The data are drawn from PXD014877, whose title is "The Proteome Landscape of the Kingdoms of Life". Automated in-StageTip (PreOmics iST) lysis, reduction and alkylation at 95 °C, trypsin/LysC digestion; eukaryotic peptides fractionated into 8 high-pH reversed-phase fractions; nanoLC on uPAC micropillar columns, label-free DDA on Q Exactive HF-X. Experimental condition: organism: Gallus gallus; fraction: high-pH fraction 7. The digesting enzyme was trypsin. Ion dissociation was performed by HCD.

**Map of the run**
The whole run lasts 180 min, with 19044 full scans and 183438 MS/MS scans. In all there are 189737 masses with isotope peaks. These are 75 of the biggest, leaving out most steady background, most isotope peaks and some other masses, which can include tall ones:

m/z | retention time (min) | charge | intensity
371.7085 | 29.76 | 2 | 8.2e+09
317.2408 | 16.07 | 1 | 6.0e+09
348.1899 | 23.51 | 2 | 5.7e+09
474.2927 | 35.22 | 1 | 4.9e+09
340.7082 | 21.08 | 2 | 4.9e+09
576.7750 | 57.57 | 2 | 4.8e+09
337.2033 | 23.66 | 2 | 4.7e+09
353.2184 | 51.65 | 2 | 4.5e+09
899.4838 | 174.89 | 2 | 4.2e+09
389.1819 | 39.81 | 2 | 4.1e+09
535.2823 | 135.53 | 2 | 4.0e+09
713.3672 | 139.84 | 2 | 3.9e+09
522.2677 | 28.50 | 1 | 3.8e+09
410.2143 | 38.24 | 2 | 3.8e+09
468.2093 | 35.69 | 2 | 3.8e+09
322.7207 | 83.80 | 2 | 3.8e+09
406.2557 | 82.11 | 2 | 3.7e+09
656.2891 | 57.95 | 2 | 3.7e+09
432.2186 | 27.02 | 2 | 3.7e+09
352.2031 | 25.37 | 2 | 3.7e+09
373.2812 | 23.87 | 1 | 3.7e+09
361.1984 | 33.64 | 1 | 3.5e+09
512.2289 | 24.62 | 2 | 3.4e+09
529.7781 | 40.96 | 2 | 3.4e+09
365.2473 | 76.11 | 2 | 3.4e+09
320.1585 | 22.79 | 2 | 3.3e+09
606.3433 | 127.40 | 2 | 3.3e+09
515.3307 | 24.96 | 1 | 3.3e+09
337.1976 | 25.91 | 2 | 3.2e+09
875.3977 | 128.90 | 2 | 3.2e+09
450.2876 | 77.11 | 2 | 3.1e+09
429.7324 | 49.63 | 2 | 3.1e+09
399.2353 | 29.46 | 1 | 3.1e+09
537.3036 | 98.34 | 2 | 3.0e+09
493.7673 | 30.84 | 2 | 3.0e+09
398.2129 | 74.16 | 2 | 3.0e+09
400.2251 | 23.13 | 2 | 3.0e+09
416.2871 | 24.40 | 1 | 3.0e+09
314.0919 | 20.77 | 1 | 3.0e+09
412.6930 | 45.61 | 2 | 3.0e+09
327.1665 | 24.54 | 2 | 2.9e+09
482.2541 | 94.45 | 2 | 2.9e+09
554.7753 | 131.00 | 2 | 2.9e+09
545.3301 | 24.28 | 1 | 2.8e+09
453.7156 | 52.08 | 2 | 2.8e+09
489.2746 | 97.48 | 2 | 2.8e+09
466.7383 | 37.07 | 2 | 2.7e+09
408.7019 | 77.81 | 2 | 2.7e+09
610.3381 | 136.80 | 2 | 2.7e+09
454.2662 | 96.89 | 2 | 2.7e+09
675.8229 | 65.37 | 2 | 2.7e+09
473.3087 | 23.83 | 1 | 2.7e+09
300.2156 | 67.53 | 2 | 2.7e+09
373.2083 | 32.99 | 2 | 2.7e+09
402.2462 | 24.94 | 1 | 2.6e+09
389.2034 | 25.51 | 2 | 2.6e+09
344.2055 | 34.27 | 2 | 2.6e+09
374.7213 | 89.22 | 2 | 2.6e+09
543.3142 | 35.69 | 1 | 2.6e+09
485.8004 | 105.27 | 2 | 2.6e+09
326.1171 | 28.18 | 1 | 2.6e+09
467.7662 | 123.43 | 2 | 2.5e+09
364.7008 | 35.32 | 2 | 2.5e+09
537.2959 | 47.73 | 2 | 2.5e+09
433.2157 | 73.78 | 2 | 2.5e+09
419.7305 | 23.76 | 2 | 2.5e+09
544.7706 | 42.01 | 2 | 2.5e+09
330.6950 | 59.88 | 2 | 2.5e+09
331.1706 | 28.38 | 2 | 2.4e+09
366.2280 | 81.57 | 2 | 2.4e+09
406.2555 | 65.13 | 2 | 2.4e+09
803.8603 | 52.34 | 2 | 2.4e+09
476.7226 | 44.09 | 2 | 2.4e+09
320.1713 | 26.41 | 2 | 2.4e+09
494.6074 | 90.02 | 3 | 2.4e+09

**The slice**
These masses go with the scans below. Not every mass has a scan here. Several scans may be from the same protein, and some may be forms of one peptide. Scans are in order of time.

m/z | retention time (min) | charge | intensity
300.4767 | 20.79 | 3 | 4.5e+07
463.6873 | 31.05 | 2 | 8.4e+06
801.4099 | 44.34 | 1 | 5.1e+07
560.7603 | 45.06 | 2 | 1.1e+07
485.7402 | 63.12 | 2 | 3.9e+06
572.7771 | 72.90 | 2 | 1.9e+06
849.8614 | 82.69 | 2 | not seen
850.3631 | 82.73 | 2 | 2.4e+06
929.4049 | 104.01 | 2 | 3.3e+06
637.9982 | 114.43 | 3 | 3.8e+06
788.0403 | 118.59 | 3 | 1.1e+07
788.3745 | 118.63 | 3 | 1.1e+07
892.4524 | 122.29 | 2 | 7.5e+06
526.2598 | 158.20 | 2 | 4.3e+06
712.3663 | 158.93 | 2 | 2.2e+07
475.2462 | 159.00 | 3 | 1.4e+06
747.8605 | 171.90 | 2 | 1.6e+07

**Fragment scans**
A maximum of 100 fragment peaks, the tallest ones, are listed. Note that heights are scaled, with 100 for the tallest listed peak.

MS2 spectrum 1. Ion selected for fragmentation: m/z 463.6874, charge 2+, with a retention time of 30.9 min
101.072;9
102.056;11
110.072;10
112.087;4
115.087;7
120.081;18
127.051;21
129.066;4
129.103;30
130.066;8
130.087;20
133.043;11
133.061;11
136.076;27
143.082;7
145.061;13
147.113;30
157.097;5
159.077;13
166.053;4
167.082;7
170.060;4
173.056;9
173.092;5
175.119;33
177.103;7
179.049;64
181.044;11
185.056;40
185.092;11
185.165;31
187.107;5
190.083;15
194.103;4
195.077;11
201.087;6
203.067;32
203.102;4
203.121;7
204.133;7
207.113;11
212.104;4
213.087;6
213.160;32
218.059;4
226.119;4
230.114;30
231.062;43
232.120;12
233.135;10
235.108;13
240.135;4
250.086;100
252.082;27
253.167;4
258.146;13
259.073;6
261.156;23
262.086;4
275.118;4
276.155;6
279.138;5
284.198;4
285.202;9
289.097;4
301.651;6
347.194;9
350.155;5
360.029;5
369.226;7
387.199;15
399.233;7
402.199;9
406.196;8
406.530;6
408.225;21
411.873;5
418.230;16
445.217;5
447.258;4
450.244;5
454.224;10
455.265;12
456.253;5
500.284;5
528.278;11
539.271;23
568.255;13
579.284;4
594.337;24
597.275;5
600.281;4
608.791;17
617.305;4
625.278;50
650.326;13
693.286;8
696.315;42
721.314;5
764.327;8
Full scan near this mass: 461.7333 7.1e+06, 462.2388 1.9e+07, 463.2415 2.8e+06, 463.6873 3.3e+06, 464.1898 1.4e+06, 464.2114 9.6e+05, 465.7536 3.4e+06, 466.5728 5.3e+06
Peak identities: 120.08 -> immonium F; 129.10 -> y1-H2O; 130.09 -> y1-NH3; 133.04 -> immonium C(cam); 147.11 -> y1; 187.11 -> y2-NH3; 203.07 -> a2; 204.13 -> y2; 231.06 -> b2; 261.16 -> y3; 289.10 -> AGC(+57.02) internal; 408.23 -> y4; 568.26 -> y5; 625.28 -> y6; 696.32 -> y7
Interpretation: DDAGC(+57.02)FGGK
Est. probability: 0.99
Alternative assignments: none in contention
Source protein: Armadillo repeat deleted in velocardiofacial syndrome (ARVCF, A0A8V0ZTI6)

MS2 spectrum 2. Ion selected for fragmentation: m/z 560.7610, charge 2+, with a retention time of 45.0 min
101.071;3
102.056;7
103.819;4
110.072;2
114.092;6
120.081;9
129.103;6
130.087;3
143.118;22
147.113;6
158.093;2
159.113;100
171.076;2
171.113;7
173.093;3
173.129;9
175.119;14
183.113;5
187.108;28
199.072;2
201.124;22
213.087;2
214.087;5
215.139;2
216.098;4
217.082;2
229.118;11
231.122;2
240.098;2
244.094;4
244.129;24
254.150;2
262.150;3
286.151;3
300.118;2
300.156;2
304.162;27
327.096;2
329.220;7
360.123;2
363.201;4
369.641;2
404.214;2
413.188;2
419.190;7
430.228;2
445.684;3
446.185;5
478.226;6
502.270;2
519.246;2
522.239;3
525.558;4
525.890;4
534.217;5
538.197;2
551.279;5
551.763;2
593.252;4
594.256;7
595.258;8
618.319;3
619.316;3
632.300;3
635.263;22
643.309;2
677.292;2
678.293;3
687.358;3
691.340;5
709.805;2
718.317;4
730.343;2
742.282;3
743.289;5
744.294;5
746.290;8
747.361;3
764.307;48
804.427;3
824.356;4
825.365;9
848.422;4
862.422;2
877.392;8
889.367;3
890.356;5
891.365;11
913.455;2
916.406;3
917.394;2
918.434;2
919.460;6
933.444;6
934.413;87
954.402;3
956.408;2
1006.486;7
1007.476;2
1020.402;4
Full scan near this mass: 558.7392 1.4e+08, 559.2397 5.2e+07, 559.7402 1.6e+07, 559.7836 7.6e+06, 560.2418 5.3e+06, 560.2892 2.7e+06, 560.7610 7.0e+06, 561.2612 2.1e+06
Peak identities: 102.06 -> immonium E; 143.12 -> GI-CO internal; 158.09 -> y1-NH3; 159.11 -> a2; 171.11 -> GI internal; 175.12 -> y1; 187.11 -> b2; 199.07 -> TD-H2O internal; 217.08 -> TD internal; 244.13 -> b3; 286.15 -> y2-H2O; 300.16 -> GIE internal; 304.16 -> y2; 419.19 -> y3; 534.22 -> y4; 635.26 -> y5; 746.29 -> y6-H2O; 764.31 -> y6; 877.39 -> y7; 916.41 -> y8-H2O; 917.39 -> y8-NH3; 934.41 -> y8
Interpretation: SVGIETDDER
Est. probability: 0.99
Alternative assignments: none in contention
Source protein: Large ribosomal subunit protein P2 (RPLP2, A0A1D5PMT8)

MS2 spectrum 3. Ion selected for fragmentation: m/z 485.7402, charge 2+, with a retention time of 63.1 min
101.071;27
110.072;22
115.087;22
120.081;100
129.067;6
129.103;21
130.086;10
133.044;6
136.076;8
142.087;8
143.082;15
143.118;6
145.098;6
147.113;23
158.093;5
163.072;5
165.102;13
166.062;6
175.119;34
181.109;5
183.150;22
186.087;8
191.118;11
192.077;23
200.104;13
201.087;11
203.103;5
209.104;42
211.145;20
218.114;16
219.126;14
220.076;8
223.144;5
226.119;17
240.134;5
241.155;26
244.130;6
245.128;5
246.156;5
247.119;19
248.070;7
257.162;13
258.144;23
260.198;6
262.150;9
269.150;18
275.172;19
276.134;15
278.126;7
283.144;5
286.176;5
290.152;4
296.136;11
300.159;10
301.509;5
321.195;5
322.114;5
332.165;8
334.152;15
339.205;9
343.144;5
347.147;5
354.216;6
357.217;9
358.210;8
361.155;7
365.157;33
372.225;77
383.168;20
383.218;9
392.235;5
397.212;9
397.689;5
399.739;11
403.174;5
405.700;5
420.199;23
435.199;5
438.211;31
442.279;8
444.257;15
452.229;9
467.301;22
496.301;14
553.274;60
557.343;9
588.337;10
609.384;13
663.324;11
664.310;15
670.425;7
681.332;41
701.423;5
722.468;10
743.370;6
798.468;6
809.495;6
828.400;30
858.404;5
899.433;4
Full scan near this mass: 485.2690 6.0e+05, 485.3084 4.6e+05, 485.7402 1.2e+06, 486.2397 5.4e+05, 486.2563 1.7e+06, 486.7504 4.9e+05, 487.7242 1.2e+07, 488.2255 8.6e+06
Peak identities: 101.07 -> immonium Q; 115.09 -> a2; 120.08 -> immonium F; 143.08 -> b2; 158.09 -> y1-NH3; 175.12 -> y1; 245.13 -> y2-NH3; 262.15 -> y2; 290.15 -> b3; 332.17 -> y5-H2O^2; 405.70 -> y6-H2O^2; 435.20 -> y3-NH3; 452.23 -> y3; 553.27 -> y4; 663.32 -> y5-H2O; 664.31 -> y5-NH3; 681.33 -> y5; 828.40 -> y6; 899.43 -> y7
Interpretation: AAFQTW(+3.99)SR
Est. probability: 0.90
Alternative assignments: none in contention
Source protein: Aldehyde dehydrogenase 9 family member A1 (ALDH9A1, A0A8V0Y9P9)

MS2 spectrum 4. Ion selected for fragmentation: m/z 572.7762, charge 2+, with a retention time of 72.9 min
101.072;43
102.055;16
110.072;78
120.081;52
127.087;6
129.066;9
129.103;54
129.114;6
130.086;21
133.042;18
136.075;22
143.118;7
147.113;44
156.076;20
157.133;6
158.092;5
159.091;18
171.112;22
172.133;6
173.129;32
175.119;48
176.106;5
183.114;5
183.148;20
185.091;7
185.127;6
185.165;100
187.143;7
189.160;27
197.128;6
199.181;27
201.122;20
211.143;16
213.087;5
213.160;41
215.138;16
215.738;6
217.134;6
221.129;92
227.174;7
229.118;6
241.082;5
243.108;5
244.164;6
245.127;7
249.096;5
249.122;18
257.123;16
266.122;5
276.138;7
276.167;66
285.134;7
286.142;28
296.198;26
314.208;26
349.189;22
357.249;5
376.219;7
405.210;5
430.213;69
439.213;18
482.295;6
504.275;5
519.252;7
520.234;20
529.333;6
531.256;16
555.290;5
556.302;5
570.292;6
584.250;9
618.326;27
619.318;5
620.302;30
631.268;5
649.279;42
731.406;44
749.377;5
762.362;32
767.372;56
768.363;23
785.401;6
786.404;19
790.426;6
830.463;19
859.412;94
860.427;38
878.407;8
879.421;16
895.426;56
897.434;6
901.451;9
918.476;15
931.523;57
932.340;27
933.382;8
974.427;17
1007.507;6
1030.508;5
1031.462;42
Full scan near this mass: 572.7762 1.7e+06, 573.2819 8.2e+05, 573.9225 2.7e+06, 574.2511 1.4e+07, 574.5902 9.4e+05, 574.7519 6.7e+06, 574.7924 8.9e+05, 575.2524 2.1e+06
Peak identities: 102.06 -> immonium E; 129.11 -> immonium R; 143.12 -> a2; 158.09 -> y1-NH3; 171.11 -> b2; 175.12 -> y1; 276.17 -> y2; 286.14 -> b3; 430.21 -> y7^2; 520.23 -> y4; 631.27 -> y5-H2O; 649.28 -> y5; 762.36 -> y6; 859.41 -> y7; 974.43 -> y8; 1031.46 -> y9
Interpretation: IGDPLQ(+0.98)EDTR
Est. probability: 0.99
Alternative assignments: none in contention
Source protein: Aldehyde dehydrogenase 9 family member A1 (ALDH9A1, A0A8V0Y9P9)

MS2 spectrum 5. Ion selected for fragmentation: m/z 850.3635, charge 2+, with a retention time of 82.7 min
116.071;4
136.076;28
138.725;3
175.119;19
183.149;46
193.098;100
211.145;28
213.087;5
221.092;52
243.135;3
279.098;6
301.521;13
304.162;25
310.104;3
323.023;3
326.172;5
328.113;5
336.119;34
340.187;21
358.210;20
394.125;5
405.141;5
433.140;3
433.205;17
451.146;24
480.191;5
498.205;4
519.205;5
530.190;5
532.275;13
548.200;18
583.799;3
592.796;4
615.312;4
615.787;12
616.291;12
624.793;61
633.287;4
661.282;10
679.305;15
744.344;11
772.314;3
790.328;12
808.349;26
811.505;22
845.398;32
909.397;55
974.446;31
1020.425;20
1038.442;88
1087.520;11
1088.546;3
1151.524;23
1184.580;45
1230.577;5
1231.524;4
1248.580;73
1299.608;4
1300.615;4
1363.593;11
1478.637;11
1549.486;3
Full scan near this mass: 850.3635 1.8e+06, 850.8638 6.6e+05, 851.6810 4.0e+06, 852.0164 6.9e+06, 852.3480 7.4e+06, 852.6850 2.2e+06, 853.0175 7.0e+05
Peak identities: 136.08 -> immonium Y; 175.12 -> y1; 183.15 -> PI-CO internal; 193.10 -> a2; 211.15 -> PI internal; 213.09 -> DP internal; 221.09 -> b2; 243.14 -> IE internal; 279.10 -> YD internal; 304.16 -> y2; 326.17 -> DPI internal; 328.11 -> DDP internal; 336.12 -> b3; 340.19 -> PIE internal; 394.13 -> YDD internal; 433.14 -> b4-H2O; 433.21 -> y3; 451.15 -> b4; 530.19 -> b5-H2O; 532.28 -> y4; 548.20 -> b5; 592.80 -> y10-CH4SO^2; 615.31 -> y5-CH4SO; 615.79 -> y10-H2O^2; 616.29 -> y10-H2O^2 isotope; 624.79 -> y10^2; 633.29 -> a6; 661.28 -> b6; 679.31 -> y5; 772.31 -> b7-H2O; 790.33 -> b7; 808.35 -> y6; 845.40 -> y7-CH4SO; 909.40 -> y7; 974.45 -> y8-CH4SO; 1020.43 -> b9; 1038.44 -> y8; 1087.52 -> y9-CH4SO; 1151.52 -> y9; 1184.58 -> y10-CH4SO; 1230.58 -> y10-H2O; 1248.58 -> y10; 1299.61 -> y11-CH4SO; 1300.62 -> y11-CH4SO isotope; 1363.59 -> y11; 1478.64 -> y12
Interpretation: GYDDPIETEM(+15.99)VEER selected as M+1
Est. probability: 0.99
Alternative assignments: none in contention
Source protein: Armadillo repeat deleted in velocardiofacial syndrome (ARVCF, A0A8V0ZTI6)

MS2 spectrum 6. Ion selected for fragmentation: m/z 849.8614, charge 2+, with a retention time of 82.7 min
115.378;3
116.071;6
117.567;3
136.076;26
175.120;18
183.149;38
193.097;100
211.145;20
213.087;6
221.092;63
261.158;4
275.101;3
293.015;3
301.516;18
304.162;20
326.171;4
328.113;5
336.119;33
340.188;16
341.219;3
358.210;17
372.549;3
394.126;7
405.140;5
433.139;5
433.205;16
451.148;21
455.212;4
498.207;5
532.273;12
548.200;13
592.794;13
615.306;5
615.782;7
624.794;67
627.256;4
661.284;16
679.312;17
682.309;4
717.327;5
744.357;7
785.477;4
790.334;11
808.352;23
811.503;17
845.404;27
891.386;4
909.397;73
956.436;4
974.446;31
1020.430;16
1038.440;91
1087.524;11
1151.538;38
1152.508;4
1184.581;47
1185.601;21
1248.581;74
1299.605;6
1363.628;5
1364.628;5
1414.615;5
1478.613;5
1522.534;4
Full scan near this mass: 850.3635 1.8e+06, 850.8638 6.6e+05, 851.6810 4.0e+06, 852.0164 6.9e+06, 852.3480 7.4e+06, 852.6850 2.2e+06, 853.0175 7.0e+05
Peak identities: 136.08 -> immonium Y; 175.12 -> y1; 183.15 -> PI-CO internal; 193.10 -> a2; 211.15 -> PI internal; 213.09 -> DP internal; 221.09 -> b2; 304.16 -> y2; 326.17 -> DPI internal; 328.11 -> DDP internal; 336.12 -> b3; 340.19 -> PIE internal; 394.13 -> YDD internal; 433.14 -> b4-H2O; 433.21 -> y3; 451.15 -> b4; 455.21 -> DPIE internal; 532.27 -> y4; 548.20 -> b5; 592.79 -> y10-CH4SO^2; 615.78 -> y10-H2O^2; 624.79 -> y10^2; 661.28 -> b6; 679.31 -> y5; 682.31 -> y11^2; 744.36 -> y6-CH4SO; 790.33 -> b7; 808.35 -> y6; 845.40 -> y7-CH4SO; 909.40 -> y7; 974.45 -> y8-CH4SO; 1020.43 -> b9; 1038.44 -> y8; 1087.52 -> y9-CH4SO; 1151.54 -> y9; 1184.58 -> y10-CH4SO; 1248.58 -> y10; 1299.61 -> y11-CH4SO
Interpretation: GYDDPIETEM(+15.99)VEER
Est. probability: 0.99
Alternative assignments: none in contention
Source protein: Armadillo repeat deleted in velocardiofacial syndrome (ARVCF, A0A8V0ZTI6)

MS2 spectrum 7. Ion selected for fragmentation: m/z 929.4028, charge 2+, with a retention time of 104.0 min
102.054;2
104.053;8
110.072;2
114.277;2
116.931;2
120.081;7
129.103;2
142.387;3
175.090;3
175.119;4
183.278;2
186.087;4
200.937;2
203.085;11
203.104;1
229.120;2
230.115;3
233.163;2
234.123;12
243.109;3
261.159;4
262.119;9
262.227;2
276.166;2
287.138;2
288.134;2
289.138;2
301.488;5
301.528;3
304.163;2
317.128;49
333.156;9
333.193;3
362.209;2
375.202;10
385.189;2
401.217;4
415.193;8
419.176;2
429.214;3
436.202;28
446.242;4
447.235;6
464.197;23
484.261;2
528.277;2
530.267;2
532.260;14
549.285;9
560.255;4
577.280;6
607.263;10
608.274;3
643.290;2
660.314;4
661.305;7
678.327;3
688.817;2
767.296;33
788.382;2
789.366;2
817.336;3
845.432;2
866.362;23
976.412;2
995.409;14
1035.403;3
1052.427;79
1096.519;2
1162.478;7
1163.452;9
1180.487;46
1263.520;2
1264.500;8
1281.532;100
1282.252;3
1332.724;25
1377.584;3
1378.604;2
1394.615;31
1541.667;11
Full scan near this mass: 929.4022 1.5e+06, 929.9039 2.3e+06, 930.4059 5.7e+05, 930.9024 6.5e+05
Peak identities: 102.05 -> immonium E; 104.05 -> immonium M; 120.08 -> immonium F; 175.09 -> a2; 175.12 -> y1; 186.09 -> AN internal; 203.09 -> b2; 229.12 -> EV internal; 230.12 -> TQ internal; 234.12 -> NF-CO internal; 261.16 -> FL internal; 262.12 -> NF internal; 276.17 -> y2; 289.14 -> a3; 317.13 -> b3; 333.16 -> ANF internal; 333.19 -> y3; 362.21 -> FLT internal; 375.20 -> NFL internal; 436.20 -> a4; 446.24 -> ANFL internal; 447.24 -> y4; 464.20 -> b4; 549.29 -> a5; 560.26 -> b5-NH3; 577.28 -> b5; 607.26 -> y5; 660.31 -> b6-H2O; 661.31 -> b6-NH3; 678.33 -> b6; 767.30 -> y6; 788.38 -> b7-H2O; 789.37 -> b7-NH3; 866.36 -> y7; 995.41 -> y8; 1035.40 -> y9-NH3; 1052.43 -> y9; 1162.48 -> y10-H2O; 1163.45 -> y10-NH3; 1180.49 -> y10; 1263.52 -> y11-H2O; 1264.50 -> y11-NH3; 1281.53 -> y11; 1377.58 -> y12-NH3; 1394.62 -> y12; 1541.67 -> y13
Interpretation: MANFLTQGEVC(+57.02)C(+57.02)NGTR
Est. probability: 0.99
Alternative assignments: none in contention
Source protein: Aldehyde dehydrogenase 9 family member A1 (ALDH9A1, A0A8V0Y9P9) (or a close relative)

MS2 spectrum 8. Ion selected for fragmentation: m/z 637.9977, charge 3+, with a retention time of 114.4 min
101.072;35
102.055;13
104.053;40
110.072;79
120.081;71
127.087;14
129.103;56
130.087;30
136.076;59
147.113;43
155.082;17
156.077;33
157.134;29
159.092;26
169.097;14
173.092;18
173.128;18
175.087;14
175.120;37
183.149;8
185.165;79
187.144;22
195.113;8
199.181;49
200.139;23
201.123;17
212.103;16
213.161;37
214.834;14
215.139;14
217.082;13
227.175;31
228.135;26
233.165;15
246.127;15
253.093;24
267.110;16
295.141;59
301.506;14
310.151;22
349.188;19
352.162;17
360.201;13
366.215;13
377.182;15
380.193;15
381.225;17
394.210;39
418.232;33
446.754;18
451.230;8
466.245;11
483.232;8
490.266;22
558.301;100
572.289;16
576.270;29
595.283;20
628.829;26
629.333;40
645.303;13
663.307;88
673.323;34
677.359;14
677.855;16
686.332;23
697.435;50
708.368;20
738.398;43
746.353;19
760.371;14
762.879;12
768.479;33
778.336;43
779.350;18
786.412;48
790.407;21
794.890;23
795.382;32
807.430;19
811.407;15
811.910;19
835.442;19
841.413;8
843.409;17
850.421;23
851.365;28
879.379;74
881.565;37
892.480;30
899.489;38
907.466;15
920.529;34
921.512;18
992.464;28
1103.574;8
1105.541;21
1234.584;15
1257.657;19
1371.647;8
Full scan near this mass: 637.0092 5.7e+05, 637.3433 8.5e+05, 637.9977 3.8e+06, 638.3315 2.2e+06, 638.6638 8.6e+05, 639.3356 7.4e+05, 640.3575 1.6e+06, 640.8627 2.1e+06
Peak identities: 102.06 -> immonium E; 110.07 -> immonium H; 175.12 -> y1; 185.17 -> a2; 213.16 -> b2; 360.20 -> y3; 380.19 -> IHE internal; 466.25 -> NTIH internal; 576.27 -> y5; 645.30 -> y6-H2O; 663.31 -> y6; 686.33 -> y12^2; 778.34 -> y7; 790.41 -> b7-NH3; 807.43 -> b7; 841.41 -> y15-H2O^2; 850.42 -> y15^2; 879.38 -> y8; 920.53 -> b8; 992.46 -> y9; 1105.54 -> y10; 1234.58 -> y11; 1371.65 -> y12
Interpretation: VLNTIHEIITDSSENAR
Est. probability: 0.99
Alternative assignments: none in contention
Source protein: Armadillo repeat deleted in velocardiofacial syndrome (ARVCF, A0A8V0ZTI6)

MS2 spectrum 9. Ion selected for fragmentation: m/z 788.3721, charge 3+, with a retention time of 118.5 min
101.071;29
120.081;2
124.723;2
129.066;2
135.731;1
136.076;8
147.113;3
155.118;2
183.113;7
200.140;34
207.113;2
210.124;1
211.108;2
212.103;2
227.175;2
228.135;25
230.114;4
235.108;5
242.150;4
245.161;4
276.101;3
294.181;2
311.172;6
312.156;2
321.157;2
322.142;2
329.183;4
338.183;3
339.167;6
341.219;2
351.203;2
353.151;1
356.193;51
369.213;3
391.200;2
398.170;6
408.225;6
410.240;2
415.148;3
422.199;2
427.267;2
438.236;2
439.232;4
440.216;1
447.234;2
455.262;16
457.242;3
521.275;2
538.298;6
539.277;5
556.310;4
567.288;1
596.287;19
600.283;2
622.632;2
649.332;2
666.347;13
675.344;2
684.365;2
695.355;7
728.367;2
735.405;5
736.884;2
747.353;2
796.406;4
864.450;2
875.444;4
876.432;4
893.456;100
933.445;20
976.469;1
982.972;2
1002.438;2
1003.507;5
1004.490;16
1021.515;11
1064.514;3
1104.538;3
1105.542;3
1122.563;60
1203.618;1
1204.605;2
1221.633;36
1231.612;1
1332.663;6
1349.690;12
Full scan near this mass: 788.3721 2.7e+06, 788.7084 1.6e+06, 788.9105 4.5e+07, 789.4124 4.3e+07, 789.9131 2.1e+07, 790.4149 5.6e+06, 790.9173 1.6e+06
Peak identities: 120.08 -> immonium F; 136.08 -> immonium Y; 207.11 -> a2; 228.14 -> y4-NH3^2; 235.11 -> b2; 398.17 -> b3; 455.26 -> y4-NH3; 556.31 -> y5-NH3; 596.29 -> y11^2; 747.35 -> b7-H2O; 864.45 -> y8; 933.45 -> y17^2; 982.97 -> y18^2; 1064.51 -> y19^2
Interpretation: YAYVPGNSYRPDDGSFTLPSR selected as M+1
Est. probability: 0.40
Alternative assignments: none in contention
Source protein: Armadillo repeat deleted in velocardiofacial syndrome (ARVCF, A0A8V0ZTI6), if the peptide is right

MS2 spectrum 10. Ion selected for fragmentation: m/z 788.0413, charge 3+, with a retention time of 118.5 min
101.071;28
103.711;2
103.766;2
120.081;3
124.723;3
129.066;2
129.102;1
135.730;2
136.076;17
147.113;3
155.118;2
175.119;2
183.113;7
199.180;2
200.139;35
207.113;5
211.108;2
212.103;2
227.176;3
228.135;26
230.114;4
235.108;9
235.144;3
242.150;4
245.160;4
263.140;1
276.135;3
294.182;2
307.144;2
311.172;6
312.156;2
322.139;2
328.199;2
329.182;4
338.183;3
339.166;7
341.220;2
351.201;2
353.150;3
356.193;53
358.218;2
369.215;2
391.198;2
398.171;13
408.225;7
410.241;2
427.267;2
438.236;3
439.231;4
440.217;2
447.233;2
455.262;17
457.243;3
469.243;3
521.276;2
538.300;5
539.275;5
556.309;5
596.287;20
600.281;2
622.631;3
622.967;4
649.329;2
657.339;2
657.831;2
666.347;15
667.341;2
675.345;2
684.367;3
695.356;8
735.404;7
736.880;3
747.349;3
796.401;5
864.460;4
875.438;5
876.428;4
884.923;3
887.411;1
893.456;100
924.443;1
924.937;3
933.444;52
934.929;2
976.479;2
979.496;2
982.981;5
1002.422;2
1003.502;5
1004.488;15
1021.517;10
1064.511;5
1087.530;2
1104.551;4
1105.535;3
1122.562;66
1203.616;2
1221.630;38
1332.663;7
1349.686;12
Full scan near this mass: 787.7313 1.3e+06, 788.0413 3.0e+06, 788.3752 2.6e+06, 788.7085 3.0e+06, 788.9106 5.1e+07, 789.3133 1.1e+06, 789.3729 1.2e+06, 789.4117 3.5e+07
Peak identities: 120.08 -> immonium F; 136.08 -> immonium Y; 175.12 -> y1; 207.11 -> a2; 228.14 -> y4-NH3^2; 235.11 -> b2; 398.17 -> b3; 455.26 -> y4-NH3; 556.31 -> y5-NH3; 596.29 -> y11^2; 747.35 -> b7-H2O; 864.46 -> y8; 884.92 -> y16^2; 924.44 -> y17-H2O^2; 924.94 -> y17-NH3^2; 933.44 -> y17^2; 979.50 -> y9; 982.98 -> y18^2; 1064.51 -> y19^2
Interpretation: YAYVPGNSYRPDDGSFTLPSR
Est. probability: 0.90
Alternative assignments: none in contention
Source protein: Armadillo repeat deleted in velocardiofacial syndrome (ARVCF, A0A8V0ZTI6)

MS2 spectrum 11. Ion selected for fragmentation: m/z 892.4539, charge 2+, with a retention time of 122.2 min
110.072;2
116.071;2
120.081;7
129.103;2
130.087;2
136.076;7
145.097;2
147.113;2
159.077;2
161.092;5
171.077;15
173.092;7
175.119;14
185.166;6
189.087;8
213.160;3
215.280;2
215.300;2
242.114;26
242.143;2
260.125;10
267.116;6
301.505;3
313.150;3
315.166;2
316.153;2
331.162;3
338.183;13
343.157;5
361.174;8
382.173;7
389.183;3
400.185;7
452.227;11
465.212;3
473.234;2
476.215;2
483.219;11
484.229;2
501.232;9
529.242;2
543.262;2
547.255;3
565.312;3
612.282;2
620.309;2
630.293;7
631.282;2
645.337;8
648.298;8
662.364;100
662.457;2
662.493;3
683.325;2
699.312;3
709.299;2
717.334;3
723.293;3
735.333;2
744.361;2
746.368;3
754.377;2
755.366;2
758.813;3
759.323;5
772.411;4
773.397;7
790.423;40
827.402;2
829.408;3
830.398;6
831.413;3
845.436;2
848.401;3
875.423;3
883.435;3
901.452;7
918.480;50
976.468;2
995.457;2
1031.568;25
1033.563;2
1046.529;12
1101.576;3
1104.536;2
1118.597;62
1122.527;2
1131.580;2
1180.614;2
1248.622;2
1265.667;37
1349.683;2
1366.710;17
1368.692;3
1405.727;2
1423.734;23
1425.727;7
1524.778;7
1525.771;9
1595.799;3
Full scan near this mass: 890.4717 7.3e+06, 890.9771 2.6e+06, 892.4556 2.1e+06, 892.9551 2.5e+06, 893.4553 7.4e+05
Peak identities: 120.08 -> immonium F; 136.08 -> immonium Y; 145.10 -> TA-CO internal; 159.08 -> TG internal; 161.09 -> a2; 171.08 -> b2-H2O; 173.09 -> TA internal; 175.12 -> y1; 189.09 -> b2; 242.11 -> b3-H2O; 260.13 -> b3; 331.16 -> TATG internal; 338.18 -> y2; 361.17 -> b4; 400.19 -> b5-H2O; 452.23 -> y3; 501.23 -> b6-H2O; 565.31 -> y4; 645.34 -> y5-NH3; 648.30 -> b7-H2O; 662.36 -> y5; 735.33 -> b8-H2O; 754.38 -> y13-NH3^2; 773.40 -> y6-NH3; 790.42 -> y6; 901.45 -> y7-NH3; 918.48 -> y7; 976.47 -> b10-H2O; 1031.57 -> y8; 1101.58 -> y9-NH3; 1104.54 -> b11-H2O; 1118.60 -> y9; 1265.67 -> y10; 1349.68 -> y11-NH3; 1366.71 -> y11; 1405.73 -> y12-H2O; 1423.73 -> y12; 1524.78 -> y13; 1525.77 -> y13 isotope
Interpretation: STATGTFSLQQPLNYR
Est. probability: 0.99
Alternative assignments: none in contention
Source protein: Aldehyde dehydrogenase 9 family member A1 (ALDH9A1, A0A8V0Y9P9)

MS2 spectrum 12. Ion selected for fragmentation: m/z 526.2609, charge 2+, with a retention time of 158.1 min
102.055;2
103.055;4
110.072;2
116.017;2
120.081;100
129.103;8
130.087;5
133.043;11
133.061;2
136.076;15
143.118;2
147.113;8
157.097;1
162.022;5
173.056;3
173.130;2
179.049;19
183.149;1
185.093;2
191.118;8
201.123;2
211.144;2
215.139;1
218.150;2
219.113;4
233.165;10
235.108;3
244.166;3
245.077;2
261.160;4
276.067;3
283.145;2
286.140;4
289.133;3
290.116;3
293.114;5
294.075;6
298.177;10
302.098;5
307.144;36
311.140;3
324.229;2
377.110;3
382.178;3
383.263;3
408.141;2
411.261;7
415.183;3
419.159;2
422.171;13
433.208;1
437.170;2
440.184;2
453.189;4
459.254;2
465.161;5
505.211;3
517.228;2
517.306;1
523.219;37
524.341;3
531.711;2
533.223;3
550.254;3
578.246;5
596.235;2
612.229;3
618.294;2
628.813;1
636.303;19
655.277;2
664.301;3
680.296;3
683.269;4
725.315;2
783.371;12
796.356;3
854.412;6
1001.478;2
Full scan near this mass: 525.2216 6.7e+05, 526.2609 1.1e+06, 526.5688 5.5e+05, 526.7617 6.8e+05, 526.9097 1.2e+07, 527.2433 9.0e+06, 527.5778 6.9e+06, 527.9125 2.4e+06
Peak identities: 120.08 -> immonium F; 133.04 -> immonium C(cam); 157.10 -> a2; 179.05 -> y1; 185.09 -> b2; 276.07 -> y2-H2O; 294.08 -> y2; 298.18 -> b3; 324.23 -> PLI internal; 383.26 -> a4; 411.26 -> b4; 524.34 -> b5
Interpretation: SPLIIFSDC(+57.02)
Est. probability: 0.80
Alternative assignments: none in contention
Source protein: Aldehyde dehydrogenase 9 family member A1 (ALDH9A1, A0A8V0Y9P9) (or a close relative), if the peptide is right

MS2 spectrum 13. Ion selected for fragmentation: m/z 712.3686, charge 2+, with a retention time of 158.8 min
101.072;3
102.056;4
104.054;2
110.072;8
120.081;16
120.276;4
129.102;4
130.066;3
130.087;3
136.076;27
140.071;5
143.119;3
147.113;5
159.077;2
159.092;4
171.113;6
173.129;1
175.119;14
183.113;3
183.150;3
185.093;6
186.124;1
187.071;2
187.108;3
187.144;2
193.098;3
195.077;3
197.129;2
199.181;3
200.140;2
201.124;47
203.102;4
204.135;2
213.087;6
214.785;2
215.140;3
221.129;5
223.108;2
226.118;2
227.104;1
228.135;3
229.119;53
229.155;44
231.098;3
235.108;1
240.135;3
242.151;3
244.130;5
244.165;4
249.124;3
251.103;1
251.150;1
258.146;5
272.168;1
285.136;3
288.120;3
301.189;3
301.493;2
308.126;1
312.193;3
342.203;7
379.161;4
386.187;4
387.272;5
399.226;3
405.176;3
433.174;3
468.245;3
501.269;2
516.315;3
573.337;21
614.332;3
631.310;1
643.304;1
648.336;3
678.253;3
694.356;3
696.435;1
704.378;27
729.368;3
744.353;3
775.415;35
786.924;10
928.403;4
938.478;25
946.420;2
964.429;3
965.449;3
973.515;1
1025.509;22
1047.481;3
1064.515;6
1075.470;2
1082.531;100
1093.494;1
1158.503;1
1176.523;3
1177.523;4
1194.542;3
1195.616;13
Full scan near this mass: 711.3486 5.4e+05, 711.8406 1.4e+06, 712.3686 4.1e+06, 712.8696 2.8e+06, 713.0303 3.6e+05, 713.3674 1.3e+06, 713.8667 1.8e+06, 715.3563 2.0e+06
Peak identities: 102.06 -> immonium E; 104.05 -> immonium M; 136.08 -> immonium Y; 143.12 -> IG-CO internal; 159.08 -> GE-CO internal; 171.11 -> IG internal; 175.12 -> y1; 187.07 -> GE internal; 201.12 -> a2; 223.11 -> SY-CO internal; 229.12 -> b2; 235.11 -> YA internal; 240.14 -> IGS-H2O internal; 251.10 -> SY internal; 258.15 -> IGS internal; 308.13 -> GSY internal; 342.20 -> b3; 379.16 -> GSYA internal; 387.27 -> y3; 399.23 -> b4; 468.25 -> b5-H2O; 516.32 -> y4; 573.34 -> y5; 631.31 -> b6-H2O; 704.38 -> y6; 775.42 -> y7; 938.48 -> y8; 1025.51 -> y9; 1064.52 -> y10-H2O; 1082.53 -> y10; 1195.62 -> y11
Interpretation: DLIGSYAMGELVR
Est. probability: 0.99
Alternative assignments: none in contention
Source protein: Armadillo repeat deleted in velocardiofacial syndrome (ARVCF, A0A8V0ZTI6)

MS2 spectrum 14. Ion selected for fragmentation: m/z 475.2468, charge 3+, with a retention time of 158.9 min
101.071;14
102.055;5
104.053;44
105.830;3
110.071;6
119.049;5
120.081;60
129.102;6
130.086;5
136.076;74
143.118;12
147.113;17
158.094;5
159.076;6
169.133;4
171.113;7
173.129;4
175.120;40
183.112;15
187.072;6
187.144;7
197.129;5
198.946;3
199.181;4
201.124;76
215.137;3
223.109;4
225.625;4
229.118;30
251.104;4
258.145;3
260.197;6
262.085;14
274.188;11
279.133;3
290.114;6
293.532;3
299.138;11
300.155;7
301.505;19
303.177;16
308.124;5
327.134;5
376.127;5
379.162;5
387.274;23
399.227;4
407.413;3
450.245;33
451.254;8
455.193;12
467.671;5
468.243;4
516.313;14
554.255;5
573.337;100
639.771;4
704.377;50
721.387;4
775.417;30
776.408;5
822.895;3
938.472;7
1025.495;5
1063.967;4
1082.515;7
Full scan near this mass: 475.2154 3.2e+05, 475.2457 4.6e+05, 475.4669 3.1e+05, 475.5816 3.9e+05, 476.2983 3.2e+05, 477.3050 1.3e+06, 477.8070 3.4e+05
Same neutral mass as scan 13, at another charge and at about the same time. Recurring here: that scan's y3, y4, y5, y6, y7, y8, y9 and y10.
Peak identities: 102.06 -> immonium E; 104.05 -> immonium M; 136.08 -> immonium Y; 143.12 -> IG-CO internal; 158.09 -> y1-NH3; 159.08 -> GE-CO internal; 171.11 -> IG internal; 175.12 -> y1; 187.07 -> GE internal; 201.12 -> a2; 223.11 -> SY-CO internal; 229.12 -> b2; 251.10 -> SY internal; 258.15 -> IGS internal; 274.19 -> y2; 290.11 -> GSY-H2O internal; 300.16 -> GEL internal; 308.12 -> GSY internal; 379.16 -> GSYA internal; 387.27 -> y3; 399.23 -> b4; 468.24 -> b5-H2O; 516.31 -> y4; 573.34 -> y5; 704.38 -> y6; 775.42 -> y7; 938.47 -> y8; 1025.50 -> y9; 1082.52 -> y10
Interpretation: DLIGSYAMGELVR
Est. probability: 0.99
Alternative assignments: none in contention
Source protein: Armadillo repeat deleted in velocardiofacial syndrome (ARVCF, A0A8V0ZTI6)

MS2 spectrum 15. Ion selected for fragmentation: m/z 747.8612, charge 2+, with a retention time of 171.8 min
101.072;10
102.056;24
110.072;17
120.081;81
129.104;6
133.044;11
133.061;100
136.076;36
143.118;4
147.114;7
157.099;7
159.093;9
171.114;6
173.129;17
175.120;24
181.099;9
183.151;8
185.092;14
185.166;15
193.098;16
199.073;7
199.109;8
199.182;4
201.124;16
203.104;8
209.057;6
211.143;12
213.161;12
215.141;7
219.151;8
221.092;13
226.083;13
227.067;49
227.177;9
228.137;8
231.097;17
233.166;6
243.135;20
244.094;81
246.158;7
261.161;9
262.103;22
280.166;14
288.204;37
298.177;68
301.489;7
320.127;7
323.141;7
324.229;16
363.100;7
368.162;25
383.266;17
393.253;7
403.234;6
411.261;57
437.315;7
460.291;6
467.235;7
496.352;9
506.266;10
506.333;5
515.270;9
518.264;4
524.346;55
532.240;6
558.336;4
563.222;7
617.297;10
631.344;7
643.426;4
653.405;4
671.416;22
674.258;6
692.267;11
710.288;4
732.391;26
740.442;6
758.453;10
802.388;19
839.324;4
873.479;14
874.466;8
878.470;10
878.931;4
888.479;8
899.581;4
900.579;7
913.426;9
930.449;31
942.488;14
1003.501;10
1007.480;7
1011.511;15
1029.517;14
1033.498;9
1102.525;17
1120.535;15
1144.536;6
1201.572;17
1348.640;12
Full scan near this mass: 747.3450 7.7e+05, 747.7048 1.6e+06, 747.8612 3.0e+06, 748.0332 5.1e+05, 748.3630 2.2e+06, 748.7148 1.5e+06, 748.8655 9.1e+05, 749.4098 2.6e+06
Peak identities: 102.06 -> immonium E; 120.08 -> immonium F; 133.04 -> immonium C(cam); 133.06 -> y1; 157.10 -> a2; 185.09 -> b2; 244.09 -> y2-H2O; 262.10 -> y2; 280.17 -> b3-H2O; 298.18 -> b3; 324.23 -> PLI internal; 363.10 -> SDC(+57.02) internal; 383.27 -> a4; 393.25 -> b4-H2O; 411.26 -> b4; 437.32 -> PLII internal; 496.35 -> a5; 506.33 -> b5-H2O; 524.35 -> b5; 653.41 -> b6-H2O; 671.42 -> b6; 740.44 -> b7-H2O; 758.45 -> b7; 873.48 -> b8; 1033.50 -> b9; 1102.53 -> b10-H2O; 1120.54 -> b10
Interpretation: SPLIIFSDC(+57.02)SLEN
Est. probability: 0.99
Alternative assignments: none in contention
Source protein: Aldehyde dehydrogenase 9 family member A1 (ALDH9A1, A0A8V0Y9P9)

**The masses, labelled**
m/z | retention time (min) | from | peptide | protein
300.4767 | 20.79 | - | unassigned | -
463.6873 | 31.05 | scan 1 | DDAGC(+57.02)FGGK | ARVCF
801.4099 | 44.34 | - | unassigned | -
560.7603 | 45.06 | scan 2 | SVGIETDDER | RPLP2
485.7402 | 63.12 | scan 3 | AAFQTW(+3.99)SR | ALDH9A1
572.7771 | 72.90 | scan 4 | IGDPLQ(+0.98)EDTR | ALDH9A1
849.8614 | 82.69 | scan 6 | GYDDPIETEM(+15.99)VEER | ARVCF
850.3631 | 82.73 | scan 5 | GYDDPIETEM(+15.99)VEER selected as M+1 | ARVCF
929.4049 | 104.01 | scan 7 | MANFLTQGEVC(+57.02)C(+57.02)NGTR | ALDH9A1 (or a close relative)
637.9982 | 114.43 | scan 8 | VLNTIHEIITDSSENAR | ARVCF
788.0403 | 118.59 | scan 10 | YAYVPGNSYRPDDGSFTLPSR | ARVCF
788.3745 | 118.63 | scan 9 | YAYVPGNSYRPDDGSFTLPSR selected as M+1 (only a guess) | ARVCF, if the peptide is right
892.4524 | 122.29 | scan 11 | STATGTFSLQQPLNYR | ALDH9A1
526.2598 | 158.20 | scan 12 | SPLIIFSDC(+57.02) (uncertain) | ALDH9A1 (or a close relative), if the peptide is right
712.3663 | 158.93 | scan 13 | DLIGSYAMGELVR | ARVCF
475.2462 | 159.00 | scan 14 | DLIGSYAMGELVR | ARVCF
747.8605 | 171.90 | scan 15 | SPLIIFSDC(+57.02)SLEN | ALDH9A1

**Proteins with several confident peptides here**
- Scans 1, 5, 6, 8, 10, 13 and 14: 5 peptides of Armadillo repeat deleted in velocardiofacial syndrome (ARVCF, A0A8V0ZTI6). These scans cover residues 232-252, 329-342, 641-649, 773-785 and 806-822 of its 989 residues. Scan 9 may belong here too.
- Scans 3, 4, 7, 11 and 15: 5 peptides of Aldehyde dehydrogenase 9 family member A1 (ALDH9A1, A0A8V0Y9P9). These scans cover residues 85-100, 145-152, 344-356, 363-378 and 402-411 of its 569 residues. 1 of the peptides could also come from a close relative. Scan 12 may belong here too.